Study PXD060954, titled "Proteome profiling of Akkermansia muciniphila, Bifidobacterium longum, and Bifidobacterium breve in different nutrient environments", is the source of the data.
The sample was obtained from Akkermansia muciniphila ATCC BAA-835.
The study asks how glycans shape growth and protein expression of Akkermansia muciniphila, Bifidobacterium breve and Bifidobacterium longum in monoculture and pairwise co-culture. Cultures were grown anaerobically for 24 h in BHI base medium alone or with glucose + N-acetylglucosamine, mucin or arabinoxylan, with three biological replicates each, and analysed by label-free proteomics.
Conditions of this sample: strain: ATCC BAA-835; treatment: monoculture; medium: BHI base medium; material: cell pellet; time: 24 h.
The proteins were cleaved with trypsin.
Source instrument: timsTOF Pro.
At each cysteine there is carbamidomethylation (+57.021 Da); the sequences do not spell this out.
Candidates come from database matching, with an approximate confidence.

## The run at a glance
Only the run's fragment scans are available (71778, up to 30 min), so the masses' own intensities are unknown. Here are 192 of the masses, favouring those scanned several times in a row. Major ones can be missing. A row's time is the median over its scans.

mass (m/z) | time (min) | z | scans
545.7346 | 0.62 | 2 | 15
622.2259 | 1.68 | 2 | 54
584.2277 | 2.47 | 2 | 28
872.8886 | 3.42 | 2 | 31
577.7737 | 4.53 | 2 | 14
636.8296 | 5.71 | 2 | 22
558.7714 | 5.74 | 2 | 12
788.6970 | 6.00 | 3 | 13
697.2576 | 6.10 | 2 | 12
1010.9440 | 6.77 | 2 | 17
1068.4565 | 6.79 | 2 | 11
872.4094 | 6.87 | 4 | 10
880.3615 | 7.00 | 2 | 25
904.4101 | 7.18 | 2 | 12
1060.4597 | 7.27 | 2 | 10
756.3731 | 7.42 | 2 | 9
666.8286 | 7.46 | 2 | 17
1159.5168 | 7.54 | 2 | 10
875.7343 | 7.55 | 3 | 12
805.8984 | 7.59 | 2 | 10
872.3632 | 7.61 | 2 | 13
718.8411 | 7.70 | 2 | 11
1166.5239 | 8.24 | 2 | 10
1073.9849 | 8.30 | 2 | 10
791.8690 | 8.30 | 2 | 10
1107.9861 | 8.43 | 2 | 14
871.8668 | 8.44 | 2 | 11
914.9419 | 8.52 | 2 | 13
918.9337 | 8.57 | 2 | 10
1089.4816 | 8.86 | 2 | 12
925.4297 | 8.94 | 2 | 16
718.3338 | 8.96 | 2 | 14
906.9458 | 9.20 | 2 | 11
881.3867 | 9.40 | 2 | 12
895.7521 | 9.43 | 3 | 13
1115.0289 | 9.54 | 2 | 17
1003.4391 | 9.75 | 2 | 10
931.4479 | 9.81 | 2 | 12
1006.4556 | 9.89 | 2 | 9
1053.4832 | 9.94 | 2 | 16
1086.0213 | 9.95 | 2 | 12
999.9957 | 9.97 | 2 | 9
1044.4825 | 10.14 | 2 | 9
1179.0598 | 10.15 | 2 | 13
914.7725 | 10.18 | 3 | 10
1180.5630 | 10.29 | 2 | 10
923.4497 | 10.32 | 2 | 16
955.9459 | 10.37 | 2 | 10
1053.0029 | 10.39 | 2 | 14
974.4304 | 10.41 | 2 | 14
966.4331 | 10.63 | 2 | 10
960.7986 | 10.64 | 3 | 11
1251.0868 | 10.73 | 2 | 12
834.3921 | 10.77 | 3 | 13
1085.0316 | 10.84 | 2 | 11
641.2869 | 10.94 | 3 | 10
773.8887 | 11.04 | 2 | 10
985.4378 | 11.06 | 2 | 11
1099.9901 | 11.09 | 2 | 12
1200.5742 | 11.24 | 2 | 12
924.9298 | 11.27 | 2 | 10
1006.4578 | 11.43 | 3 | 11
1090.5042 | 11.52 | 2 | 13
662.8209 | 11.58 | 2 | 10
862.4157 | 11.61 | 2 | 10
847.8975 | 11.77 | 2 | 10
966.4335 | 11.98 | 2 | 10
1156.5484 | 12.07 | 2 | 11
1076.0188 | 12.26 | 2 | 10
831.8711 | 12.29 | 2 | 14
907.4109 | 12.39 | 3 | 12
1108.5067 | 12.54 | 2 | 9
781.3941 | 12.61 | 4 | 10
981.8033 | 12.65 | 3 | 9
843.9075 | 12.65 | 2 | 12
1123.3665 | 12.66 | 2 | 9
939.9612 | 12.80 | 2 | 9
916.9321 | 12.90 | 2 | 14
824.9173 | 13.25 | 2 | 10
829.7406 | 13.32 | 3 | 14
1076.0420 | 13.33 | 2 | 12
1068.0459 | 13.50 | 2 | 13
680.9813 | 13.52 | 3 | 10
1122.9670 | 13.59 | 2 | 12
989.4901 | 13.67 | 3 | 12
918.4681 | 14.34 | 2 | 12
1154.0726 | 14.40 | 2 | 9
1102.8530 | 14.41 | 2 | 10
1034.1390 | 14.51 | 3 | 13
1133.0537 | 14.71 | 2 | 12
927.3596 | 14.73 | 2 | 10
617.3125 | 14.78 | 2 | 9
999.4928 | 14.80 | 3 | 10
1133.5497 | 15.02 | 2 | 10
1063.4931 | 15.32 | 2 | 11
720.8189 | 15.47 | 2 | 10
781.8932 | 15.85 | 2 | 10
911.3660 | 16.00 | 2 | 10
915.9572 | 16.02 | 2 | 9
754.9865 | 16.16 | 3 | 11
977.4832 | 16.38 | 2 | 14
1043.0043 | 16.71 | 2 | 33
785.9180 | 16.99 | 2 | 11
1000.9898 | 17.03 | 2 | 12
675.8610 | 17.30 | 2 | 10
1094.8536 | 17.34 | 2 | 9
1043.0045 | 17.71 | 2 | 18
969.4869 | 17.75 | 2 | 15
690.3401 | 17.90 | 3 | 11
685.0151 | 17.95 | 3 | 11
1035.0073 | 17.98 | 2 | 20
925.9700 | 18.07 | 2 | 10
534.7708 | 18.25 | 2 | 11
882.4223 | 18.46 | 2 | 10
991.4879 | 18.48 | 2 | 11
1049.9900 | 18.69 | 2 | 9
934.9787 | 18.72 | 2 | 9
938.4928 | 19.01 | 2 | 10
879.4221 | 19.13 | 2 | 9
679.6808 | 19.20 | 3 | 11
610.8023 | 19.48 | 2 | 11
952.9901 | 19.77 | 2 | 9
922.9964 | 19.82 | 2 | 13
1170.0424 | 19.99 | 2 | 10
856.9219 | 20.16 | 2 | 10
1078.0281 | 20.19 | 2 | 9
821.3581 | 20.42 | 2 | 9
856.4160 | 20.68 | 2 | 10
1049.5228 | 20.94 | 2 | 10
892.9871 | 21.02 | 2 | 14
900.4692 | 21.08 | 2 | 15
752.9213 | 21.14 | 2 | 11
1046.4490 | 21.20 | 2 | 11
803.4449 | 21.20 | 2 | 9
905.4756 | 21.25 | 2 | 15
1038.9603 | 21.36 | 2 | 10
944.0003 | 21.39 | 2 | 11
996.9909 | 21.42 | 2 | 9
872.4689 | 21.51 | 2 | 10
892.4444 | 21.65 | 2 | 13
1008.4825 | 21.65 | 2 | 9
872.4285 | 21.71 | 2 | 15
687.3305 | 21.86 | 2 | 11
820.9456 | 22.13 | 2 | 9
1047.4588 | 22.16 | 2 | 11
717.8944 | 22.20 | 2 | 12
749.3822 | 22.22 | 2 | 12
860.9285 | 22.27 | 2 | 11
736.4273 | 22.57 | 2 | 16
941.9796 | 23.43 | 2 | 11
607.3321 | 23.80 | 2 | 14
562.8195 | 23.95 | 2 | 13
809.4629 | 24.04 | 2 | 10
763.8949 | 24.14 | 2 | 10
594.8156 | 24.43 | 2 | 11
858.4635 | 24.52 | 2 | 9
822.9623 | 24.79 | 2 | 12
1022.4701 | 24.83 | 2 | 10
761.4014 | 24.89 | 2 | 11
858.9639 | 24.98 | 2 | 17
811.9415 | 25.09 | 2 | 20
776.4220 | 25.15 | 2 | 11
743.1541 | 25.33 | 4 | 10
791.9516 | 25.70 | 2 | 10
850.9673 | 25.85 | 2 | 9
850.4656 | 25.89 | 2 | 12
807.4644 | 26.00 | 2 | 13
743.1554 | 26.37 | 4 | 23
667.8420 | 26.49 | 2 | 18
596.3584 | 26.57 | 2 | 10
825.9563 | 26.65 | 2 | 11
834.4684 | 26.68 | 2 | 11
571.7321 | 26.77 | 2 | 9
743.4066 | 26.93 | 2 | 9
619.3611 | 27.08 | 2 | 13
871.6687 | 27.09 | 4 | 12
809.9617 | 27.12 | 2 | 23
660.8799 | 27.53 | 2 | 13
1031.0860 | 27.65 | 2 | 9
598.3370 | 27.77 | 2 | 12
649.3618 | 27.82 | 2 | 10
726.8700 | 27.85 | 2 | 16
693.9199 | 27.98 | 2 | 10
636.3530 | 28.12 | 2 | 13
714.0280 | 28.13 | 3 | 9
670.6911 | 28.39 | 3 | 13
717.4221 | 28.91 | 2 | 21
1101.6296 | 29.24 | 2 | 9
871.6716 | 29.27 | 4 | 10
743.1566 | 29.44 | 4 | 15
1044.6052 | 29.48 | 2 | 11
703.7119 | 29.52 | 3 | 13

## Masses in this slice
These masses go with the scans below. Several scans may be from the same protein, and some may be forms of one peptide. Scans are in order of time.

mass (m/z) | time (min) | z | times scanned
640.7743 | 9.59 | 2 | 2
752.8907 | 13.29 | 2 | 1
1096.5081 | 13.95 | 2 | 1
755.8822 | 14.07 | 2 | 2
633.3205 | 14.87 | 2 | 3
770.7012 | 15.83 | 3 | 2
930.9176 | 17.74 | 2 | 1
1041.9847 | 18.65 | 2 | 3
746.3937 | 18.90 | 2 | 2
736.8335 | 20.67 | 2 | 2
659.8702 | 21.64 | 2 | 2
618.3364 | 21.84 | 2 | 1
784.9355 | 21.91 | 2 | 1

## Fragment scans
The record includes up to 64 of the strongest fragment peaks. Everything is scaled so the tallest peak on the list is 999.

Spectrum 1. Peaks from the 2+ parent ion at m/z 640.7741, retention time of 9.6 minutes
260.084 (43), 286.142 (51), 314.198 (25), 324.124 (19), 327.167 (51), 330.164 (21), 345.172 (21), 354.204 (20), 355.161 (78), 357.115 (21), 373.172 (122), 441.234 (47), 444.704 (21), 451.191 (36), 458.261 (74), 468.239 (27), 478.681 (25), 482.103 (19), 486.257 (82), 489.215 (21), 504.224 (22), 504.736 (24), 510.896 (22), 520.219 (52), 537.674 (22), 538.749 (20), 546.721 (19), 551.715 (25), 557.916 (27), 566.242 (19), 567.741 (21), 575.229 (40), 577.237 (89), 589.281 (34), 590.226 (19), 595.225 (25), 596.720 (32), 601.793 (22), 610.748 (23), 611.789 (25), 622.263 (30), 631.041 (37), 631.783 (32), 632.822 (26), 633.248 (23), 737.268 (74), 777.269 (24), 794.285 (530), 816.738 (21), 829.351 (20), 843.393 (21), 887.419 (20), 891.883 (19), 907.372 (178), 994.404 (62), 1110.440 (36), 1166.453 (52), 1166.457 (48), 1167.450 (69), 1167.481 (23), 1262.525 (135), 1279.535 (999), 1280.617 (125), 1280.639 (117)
Top hit: unknown

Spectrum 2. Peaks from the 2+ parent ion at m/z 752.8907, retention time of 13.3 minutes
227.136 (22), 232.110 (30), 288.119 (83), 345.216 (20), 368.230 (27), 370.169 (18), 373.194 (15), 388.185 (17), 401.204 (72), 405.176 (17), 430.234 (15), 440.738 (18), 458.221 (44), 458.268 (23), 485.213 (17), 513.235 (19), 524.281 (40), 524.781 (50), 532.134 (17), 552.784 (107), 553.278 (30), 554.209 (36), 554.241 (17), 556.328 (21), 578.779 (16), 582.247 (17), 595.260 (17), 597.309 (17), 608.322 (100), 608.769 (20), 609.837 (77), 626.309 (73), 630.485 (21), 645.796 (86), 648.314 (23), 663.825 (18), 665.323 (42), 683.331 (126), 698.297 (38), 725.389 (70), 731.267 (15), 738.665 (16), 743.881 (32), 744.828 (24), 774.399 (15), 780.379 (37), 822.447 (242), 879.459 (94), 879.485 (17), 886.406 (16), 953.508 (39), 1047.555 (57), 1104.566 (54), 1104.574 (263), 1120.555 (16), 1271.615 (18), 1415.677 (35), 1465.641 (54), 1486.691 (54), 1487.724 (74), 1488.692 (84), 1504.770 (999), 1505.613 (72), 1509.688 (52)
Top hit: none found

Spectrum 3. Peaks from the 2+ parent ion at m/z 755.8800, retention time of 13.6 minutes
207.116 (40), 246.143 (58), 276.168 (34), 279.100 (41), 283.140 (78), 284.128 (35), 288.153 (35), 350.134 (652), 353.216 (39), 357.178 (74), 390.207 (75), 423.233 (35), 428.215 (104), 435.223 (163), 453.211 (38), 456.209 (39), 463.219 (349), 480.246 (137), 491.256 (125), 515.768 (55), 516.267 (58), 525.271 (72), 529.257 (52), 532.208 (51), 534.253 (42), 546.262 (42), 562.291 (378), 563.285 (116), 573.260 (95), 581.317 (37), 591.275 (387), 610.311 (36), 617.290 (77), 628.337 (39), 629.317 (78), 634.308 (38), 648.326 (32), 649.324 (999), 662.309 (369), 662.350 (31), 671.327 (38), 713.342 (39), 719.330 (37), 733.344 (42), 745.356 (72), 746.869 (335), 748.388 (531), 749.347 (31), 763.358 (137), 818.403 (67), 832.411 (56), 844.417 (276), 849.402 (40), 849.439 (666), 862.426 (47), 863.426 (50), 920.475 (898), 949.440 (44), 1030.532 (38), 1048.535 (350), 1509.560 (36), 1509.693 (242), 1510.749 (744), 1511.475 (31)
Top hit: AYDLQATVSATNTR
Confidence: probable, 85%
Also possible: AYDIQATVSATNTR - outside chance, 15%
Source protein: Uncharacterized protein (Amuc_1828, B2UN35)
Interpreted peaks for the first candidate: 276.168 (y2), 390.207 (y3), 491.256 (y4), 562.291 (y5), 649.324 (y6), 748.388 (y7), 849.439 (y8), 920.475 (y9), 1048.535 (y10), 581.317 (y11++), 350.134 (b3), 463.219 (b4), 591.275 (b5), 662.309 (b6), 763.358 (b7), 862.426 (b8), 832.411 (y8-NH3), 1030.532 (y10-H2O), 515.768 (y10-H2O++), 573.260 (b5-H2O), 745.356 (b7-H2O), 844.417 (b8-H2O), 435.223 (a4), 746.869 (precursor-H2O++), 1510.749 (precursor), 288.153 (int TVS), 357.178 (int DLQ), 428.215 (int DLQA), 516.267 (y10-H2O++ iso1), 863.426 (b8 iso1)

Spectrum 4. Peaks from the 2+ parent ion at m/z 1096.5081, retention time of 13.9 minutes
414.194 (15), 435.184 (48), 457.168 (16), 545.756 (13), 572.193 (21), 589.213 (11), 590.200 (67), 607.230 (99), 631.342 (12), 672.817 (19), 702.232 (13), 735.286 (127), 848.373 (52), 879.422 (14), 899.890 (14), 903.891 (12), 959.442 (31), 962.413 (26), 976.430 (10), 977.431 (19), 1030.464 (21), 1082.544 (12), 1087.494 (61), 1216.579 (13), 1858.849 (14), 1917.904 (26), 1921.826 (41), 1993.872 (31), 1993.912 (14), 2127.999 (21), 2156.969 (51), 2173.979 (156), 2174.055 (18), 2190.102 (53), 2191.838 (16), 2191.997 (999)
Top hit: unknown

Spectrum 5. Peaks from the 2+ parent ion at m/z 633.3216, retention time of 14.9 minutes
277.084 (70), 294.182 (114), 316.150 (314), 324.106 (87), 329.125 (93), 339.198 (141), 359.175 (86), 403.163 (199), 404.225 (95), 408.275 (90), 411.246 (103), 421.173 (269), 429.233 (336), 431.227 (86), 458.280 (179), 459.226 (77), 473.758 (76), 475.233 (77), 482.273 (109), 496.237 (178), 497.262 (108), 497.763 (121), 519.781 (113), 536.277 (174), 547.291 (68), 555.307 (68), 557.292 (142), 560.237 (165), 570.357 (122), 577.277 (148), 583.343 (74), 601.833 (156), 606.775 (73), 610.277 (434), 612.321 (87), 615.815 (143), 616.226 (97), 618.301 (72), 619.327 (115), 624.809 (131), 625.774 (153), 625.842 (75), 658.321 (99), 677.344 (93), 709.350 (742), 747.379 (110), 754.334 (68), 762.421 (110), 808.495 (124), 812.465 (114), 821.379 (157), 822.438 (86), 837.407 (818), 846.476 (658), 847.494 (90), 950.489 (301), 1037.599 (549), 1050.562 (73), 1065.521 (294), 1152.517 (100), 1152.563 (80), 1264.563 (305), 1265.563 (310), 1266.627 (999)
Top hit: LSDLQVNSDFK
Confidence: secure, 99%
Source protein: Uncharacterized protein (Amuc_1828, B2UN35)
Interpreted peaks: 294.182 (y2), 496.237 (y4), 610.277 (y5), 709.350 (y6), 837.407 (y7), 950.489 (y8), 1065.521 (y9), 1152.563 (y10), 316.150 (b3), 429.233 (b4), 557.292 (b5), 624.809 (precursor-NH3++)

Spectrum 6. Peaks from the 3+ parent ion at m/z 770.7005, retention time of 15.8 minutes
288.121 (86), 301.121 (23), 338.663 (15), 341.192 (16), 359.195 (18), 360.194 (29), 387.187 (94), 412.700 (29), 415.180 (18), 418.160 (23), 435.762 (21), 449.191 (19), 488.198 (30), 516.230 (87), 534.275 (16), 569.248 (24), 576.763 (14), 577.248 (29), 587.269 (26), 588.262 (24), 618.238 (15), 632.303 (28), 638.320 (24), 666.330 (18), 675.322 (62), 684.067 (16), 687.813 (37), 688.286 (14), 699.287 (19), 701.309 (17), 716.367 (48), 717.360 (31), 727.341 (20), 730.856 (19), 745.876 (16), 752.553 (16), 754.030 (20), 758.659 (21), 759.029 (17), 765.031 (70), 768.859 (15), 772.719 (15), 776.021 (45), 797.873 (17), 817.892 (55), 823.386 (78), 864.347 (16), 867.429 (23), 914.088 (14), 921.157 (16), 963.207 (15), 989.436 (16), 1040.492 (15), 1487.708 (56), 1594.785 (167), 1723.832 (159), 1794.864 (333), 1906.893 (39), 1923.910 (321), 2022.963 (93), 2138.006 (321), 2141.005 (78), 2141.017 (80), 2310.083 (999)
Top hit: TADVEAEYRPNQLFVQNCR
Confidence: secure, 99%
Source protein: Uncharacterized protein (Amuc_1828, B2UN35)
Interpreted peaks: 449.191 (y3), 577.248 (y4), 338.663 (y5++), 823.386 (y6), 638.320 (y10++), 716.367 (y11++), 1594.785 (y12), 1723.832 (y13), 1794.864 (y14), 1923.910 (y15), 2022.963 (y16), 2138.006 (y17), 288.121 (b3), 387.187 (b4), 516.230 (b5), 587.269 (b6), 687.813 (b12++), 1487.708 (b13), 817.892 (b14++), 867.429 (b15++), 1906.893 (y15-NH3), 359.195 (a4), 765.031 (precursor-NH3+++), 2310.083 (precursor), 415.180 (int ADVE)

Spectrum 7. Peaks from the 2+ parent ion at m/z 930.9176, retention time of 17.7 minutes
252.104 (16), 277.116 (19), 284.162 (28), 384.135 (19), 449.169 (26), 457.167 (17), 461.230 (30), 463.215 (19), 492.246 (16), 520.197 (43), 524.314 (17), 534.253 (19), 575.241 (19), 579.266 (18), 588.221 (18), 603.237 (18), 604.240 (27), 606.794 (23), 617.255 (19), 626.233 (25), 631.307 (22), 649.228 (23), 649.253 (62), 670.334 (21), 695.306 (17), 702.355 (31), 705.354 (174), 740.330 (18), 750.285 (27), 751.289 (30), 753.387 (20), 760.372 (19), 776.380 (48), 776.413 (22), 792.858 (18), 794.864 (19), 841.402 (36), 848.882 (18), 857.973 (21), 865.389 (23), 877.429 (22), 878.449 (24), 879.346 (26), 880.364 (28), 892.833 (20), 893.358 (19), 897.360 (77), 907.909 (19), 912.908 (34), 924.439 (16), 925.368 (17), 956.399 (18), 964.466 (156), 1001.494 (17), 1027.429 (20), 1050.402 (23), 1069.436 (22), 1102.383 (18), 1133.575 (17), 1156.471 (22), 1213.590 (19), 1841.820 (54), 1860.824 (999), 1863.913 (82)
Top hit: no confident match

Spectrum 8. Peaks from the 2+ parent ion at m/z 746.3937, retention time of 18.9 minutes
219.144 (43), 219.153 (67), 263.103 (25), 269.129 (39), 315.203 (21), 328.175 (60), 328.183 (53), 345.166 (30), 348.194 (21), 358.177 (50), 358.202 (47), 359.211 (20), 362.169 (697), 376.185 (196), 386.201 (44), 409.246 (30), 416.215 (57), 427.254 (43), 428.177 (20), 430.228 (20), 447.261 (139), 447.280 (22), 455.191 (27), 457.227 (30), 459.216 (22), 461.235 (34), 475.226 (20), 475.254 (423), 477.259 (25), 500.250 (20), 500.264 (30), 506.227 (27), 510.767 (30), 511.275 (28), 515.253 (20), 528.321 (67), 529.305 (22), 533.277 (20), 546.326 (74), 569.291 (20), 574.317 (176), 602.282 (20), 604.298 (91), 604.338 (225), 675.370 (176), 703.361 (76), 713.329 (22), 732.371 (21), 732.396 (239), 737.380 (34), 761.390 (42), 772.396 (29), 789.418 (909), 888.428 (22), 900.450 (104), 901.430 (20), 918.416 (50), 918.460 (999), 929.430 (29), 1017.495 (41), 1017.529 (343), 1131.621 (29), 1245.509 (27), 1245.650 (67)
Top hit: VFDLVEGGASAASLR
Confidence: secure, 99%
Source protein: Thioredoxin family protein (Amuc_2067, B2UPA6)
Interpreted peaks: 604.338 (y6), 675.370 (y7), 732.396 (y8), 789.418 (y9), 918.460 (y10), 1017.529 (y11), 1245.650 (y13), 362.169 (b3), 475.254 (b4), 574.317 (b5), 703.361 (b6), 358.202 (y3-NH3), 772.396 (y9-NH3), 386.201 (y9-H2O++), 900.450 (y10-H2O), 901.430 (y10-NH3), 500.264 (y11-H2O++), 219.144 (a2), 447.261 (a4), 546.326 (a5), 737.380 (precursor-H2O++), 263.103 (int FD), 328.183 (int DLV), 376.185 (int FDL), 457.227 (int DLVE)

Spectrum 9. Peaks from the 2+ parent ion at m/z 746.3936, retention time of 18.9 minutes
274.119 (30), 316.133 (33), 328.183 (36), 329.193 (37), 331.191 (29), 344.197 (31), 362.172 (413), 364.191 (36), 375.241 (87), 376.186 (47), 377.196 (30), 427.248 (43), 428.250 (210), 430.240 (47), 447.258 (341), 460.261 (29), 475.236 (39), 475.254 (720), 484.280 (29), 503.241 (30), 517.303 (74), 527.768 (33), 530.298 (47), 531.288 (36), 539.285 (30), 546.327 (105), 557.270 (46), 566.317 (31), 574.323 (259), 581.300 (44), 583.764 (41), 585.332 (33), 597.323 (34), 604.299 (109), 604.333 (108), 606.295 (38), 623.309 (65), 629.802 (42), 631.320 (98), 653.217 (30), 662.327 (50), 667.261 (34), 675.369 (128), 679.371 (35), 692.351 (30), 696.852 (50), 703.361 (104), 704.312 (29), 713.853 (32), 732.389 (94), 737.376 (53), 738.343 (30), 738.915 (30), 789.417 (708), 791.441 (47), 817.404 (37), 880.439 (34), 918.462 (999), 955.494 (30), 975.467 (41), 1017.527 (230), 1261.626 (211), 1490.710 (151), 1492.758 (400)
Same precursor as scan 8 and at about the same time. Recurring here: that scan's b5, b6, y6, y7, y8, y9, y10 and y11.
Top hit: VFDLVEGGASAASLR
Confidence: secure, 99%
Source protein: Thioredoxin family protein (Amuc_2067, B2UPA6)
Interpreted peaks: 375.241 (y3), 517.303 (y5), 604.333 (y6), 675.369 (y7), 732.389 (y8), 789.417 (y9), 918.462 (y10), 1017.527 (y11), 696.852 (y14++), 362.172 (b3), 475.254 (b4), 574.323 (b5), 703.361 (b6), 817.404 (b8), 975.467 (b10), 329.193 (y7-H2O++), 447.258 (a4), 546.327 (a5), 737.376 (precursor-H2O++), 328.183 (int DLV), 376.186 (int FDL)

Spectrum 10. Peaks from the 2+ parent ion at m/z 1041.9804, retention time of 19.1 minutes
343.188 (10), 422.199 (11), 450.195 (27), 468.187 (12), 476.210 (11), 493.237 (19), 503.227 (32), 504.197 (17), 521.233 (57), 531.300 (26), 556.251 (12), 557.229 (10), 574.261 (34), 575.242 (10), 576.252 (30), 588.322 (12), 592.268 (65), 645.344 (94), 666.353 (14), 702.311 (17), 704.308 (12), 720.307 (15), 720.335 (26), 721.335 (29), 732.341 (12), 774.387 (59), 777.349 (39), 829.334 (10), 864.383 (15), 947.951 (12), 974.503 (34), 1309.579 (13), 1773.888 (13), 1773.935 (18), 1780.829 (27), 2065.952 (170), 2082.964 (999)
Top hit: TSNFAAQGSNMSLEGGGWIR
Confidence: secure, 99%
Source protein: Uncharacterized protein (Amuc_1828, B2UN35)
Interpreted peaks: 531.300 (y4), 588.322 (y5), 645.344 (y6), 774.387 (y7), 974.503 (y9), 1780.829 (y17), 947.951 (y18++), 450.195 (b4), 521.233 (b5), 592.268 (b6), 720.335 (b7), 777.349 (b8), 864.383 (b9), 1309.579 (b13), 503.227 (b5-H2O), 574.261 (b6-H2O), 575.242 (b6-NH3), 702.311 (b7-H2O), 422.199 (a4), 493.237 (a5), 2082.964 (precursor)

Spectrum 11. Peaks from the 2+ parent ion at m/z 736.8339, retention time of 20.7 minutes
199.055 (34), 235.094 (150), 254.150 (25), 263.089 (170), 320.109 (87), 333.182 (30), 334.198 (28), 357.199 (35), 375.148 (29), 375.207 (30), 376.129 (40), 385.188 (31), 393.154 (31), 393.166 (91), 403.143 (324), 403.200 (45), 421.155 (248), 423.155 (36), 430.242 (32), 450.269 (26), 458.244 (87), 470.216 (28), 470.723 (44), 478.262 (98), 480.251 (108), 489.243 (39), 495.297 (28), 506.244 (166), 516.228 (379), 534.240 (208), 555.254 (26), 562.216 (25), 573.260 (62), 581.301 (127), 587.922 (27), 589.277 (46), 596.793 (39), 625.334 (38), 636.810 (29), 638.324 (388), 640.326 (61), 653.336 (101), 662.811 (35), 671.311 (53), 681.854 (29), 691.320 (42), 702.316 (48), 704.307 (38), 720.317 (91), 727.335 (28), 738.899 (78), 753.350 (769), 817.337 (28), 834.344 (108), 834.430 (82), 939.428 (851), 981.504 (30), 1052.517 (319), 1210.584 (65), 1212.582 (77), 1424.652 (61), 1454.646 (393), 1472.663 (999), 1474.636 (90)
Top hit: MMGTIWDGTFTGR
Confidence: secure, 99%
Source protein: Uncharacterized protein (Amuc_1828, B2UN35)
Interpreted peaks: 333.182 (y3), 480.251 (y4), 581.301 (y5), 638.324 (y6), 753.350 (y7), 939.428 (y8), 470.216 (y8++), 1052.517 (y9), 1210.584 (y11), 671.311 (y12++), 263.089 (b2), 320.109 (b3), 421.155 (b4), 534.240 (b5), 720.317 (b6), 596.793 (y11-H2O++), 662.811 (y12-NH3++), 403.143 (b4-H2O), 516.228 (b5-H2O), 702.316 (b6-H2O), 817.337 (b7-H2O), 235.094 (a2), 506.244 (a5), 1472.663 (precursor), 403.200 (int MGTI)

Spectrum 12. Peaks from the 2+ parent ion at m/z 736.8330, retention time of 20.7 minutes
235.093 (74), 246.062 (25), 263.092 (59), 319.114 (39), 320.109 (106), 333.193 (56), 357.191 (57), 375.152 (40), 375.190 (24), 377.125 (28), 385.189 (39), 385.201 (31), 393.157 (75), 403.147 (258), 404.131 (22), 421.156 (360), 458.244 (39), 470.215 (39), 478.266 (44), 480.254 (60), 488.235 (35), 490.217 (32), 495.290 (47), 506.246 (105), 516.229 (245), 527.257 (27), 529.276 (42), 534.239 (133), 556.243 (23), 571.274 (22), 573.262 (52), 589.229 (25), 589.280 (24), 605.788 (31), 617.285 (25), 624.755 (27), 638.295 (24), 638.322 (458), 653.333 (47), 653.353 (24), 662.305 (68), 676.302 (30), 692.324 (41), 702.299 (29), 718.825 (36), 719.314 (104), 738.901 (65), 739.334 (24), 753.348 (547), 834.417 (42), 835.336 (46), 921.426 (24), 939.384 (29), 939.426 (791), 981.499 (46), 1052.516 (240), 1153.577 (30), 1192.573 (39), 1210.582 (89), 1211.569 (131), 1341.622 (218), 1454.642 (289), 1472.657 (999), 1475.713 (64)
Same precursor as scan 11 and at about the same time. Shared peaks include that scan's b5, y4, y6, y7, y8, y8++, y9 and y11.
Top hit: MMGTIWDGTFTGR
Confidence: secure, 99%
Source protein: Uncharacterized protein (Amuc_1828, B2UN35)
Interpreted peaks: 333.193 (y3), 480.254 (y4), 638.322 (y6), 753.348 (y7), 939.426 (y8), 470.215 (y8++), 1052.516 (y9), 1153.577 (y10), 1210.582 (y11), 605.788 (y11++), 1341.622 (y12), 263.092 (b2), 320.109 (b3), 421.156 (b4), 534.239 (b5), 835.336 (b7), 921.426 (y8-H2O), 1192.573 (y11-H2O), 662.305 (y12-H2O++), 403.147 (b4-H2O), 516.229 (b5-H2O), 702.299 (b6-H2O), 235.093 (a2), 506.246 (a5), 1472.657 (precursor)

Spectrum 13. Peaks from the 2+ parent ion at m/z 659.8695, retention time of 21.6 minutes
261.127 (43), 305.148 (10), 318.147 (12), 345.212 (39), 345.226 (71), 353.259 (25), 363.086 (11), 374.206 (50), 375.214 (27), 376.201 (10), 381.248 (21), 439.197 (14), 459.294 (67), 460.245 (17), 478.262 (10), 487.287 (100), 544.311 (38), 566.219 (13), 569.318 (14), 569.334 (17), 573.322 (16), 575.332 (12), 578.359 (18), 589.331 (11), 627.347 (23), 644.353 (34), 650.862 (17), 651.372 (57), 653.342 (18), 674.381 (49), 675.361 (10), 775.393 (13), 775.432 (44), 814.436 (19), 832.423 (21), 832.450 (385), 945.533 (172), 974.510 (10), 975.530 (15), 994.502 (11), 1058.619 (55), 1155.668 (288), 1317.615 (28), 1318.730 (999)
Top hit: YPLLGTTLDLGR
Confidence: secure, 99%
Source protein: Uncharacterized protein (Amuc_1828, B2UN35)
Interpreted peaks: 345.226 (y3), 460.245 (y4), 674.381 (y6), 775.432 (y7), 832.450 (y8), 945.533 (y9), 1058.619 (y10), 1155.668 (y11), 261.127 (b2), 374.206 (b3), 487.287 (b4), 544.311 (b5), 974.510 (b9), 814.436 (y8-H2O), 569.334 (y11-H2O++), 627.347 (b6-H2O), 459.294 (a4), 650.862 (precursor-H2O++), 1318.730 (precursor), 381.248 (int PLLG)

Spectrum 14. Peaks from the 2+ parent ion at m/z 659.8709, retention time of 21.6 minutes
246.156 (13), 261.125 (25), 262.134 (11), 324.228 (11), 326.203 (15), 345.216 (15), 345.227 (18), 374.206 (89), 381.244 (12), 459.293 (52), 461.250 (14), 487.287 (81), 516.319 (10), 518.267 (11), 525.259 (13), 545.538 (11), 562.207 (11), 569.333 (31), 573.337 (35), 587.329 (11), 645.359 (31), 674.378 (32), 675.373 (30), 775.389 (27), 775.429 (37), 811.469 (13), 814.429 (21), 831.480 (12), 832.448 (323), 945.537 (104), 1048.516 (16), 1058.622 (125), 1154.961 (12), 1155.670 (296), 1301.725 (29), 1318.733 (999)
Same precursor as scan 13 and at about the same time. The peaks in common include scan 13's b4, y3, y6, y7, y8, y9, y10 and y11.
Top hit: YPLLGTTLDLGR
Confidence: secure, 99%
Source protein: Uncharacterized protein (Amuc_1828, B2UN35)
Interpreted peaks: 345.227 (y3), 573.337 (y5), 674.378 (y6), 775.429 (y7), 832.448 (y8), 945.537 (y9), 1058.622 (y10), 1155.670 (y11), 261.125 (b2), 374.206 (b3), 487.287 (b4), 645.359 (b6), 814.429 (y8-H2O), 569.333 (y11-H2O++), 459.293 (a4), 1318.733 (precursor), 324.228 (int PLL)

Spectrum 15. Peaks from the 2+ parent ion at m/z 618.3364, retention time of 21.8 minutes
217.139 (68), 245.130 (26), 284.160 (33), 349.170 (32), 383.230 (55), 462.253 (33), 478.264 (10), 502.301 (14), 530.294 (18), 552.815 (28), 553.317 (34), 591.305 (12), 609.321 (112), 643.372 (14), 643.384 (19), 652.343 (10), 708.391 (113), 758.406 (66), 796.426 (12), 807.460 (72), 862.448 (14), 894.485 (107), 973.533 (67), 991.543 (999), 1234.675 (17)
Top hit: MLPSVVFLDSK
Confidence: secure, 99%
Source protein: Thioredoxin family protein (Amuc_2067, B2UPA6)
Interpreted peaks: 349.170 (y3), 462.253 (y4), 609.321 (y5), 708.391 (y6), 807.460 (y7), 894.485 (y8), 991.543 (y9), 552.815 (y10++), 245.130 (b2), 591.305 (y5-H2O), 973.533 (y9-H2O), 284.160 (int PSV), 383.230 (int PSVV), 530.294 (int PSVVF), 553.317 (y10++ iso1)

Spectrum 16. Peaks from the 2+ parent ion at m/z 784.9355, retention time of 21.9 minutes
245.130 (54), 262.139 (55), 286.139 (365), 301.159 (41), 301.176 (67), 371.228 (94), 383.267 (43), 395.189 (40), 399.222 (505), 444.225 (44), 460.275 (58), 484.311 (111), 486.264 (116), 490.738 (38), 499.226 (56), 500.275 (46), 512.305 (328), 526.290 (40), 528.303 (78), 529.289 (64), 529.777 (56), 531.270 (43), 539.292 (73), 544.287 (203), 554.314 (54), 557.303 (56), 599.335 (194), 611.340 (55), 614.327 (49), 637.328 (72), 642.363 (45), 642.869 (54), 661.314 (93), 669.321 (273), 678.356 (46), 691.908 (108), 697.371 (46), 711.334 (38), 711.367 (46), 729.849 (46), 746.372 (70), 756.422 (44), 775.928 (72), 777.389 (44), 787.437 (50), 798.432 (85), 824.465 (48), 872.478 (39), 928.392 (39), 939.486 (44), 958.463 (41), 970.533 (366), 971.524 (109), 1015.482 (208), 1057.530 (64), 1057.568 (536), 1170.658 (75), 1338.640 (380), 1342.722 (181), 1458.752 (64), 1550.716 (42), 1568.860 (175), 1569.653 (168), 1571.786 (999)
Top hit: GEVLISPQWVVVDK
Confidence: secure, 99%
Source protein: Uncharacterized protein (Amuc_1828, B2UN35)
Interpreted peaks: 262.139 (y2), 460.275 (y4), 970.533 (y8), 1057.568 (y9), 529.289 (y9++), 1170.658 (y10), 642.363 (y11++), 691.908 (y12++), 756.422 (y13++), 286.139 (b3), 399.222 (b4), 512.305 (b5), 599.335 (b6), 824.465 (b8), 371.228 (a4), 484.311 (a5), 775.928 (precursor-H2O++), 1568.860 (precursor), 499.226 (int SPQW), 642.869 (y11++ iso1)

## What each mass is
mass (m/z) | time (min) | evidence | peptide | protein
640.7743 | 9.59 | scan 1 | unknown | -
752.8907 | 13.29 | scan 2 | unknown | -
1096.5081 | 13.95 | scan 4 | unknown | -
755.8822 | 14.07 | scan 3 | AYDLQATVSATNTR | Uncharacterized protein (B2UN35)
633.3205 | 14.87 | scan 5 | LSDLQVNSDFK | Uncharacterized protein (B2UN35)
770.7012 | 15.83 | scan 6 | TADVEAEYRPNQLFVQNCR | Uncharacterized protein (B2UN35)
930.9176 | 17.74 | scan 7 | unknown | -
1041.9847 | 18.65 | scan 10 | TSNFAAQGSNMSLEGGGWIR | Uncharacterized protein (B2UN35)
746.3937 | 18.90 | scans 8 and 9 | VFDLVEGGASAASLR | Thioredoxin family protein (B2UPA6)
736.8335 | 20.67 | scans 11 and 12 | MMGTIWDGTFTGR | Uncharacterized protein (B2UN35)
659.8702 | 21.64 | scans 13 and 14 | YPLLGTTLDLGR | Uncharacterized protein (B2UN35)
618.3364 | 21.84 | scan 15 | MLPSVVFLDSK | Thioredoxin family protein (B2UPA6)
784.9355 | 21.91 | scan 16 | GEVLISPQWVVVDK | Uncharacterized protein (B2UN35)

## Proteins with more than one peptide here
- Scans 3, 5, 6, 10, 11, 12, 13, 14 and 16: 7 peptides of Uncharacterized protein (Amuc_1828, B2UN35). These scans cover residues 581-599, 672-685, 815-826, 829-855 and 966-996 of its 1053 residues.
- Scans 8, 9 and 15: 2 peptides of Thioredoxin family protein (Amuc_2067, B2UPA6). These scans cover residues 110-120 and 123-137 of its 331 residues.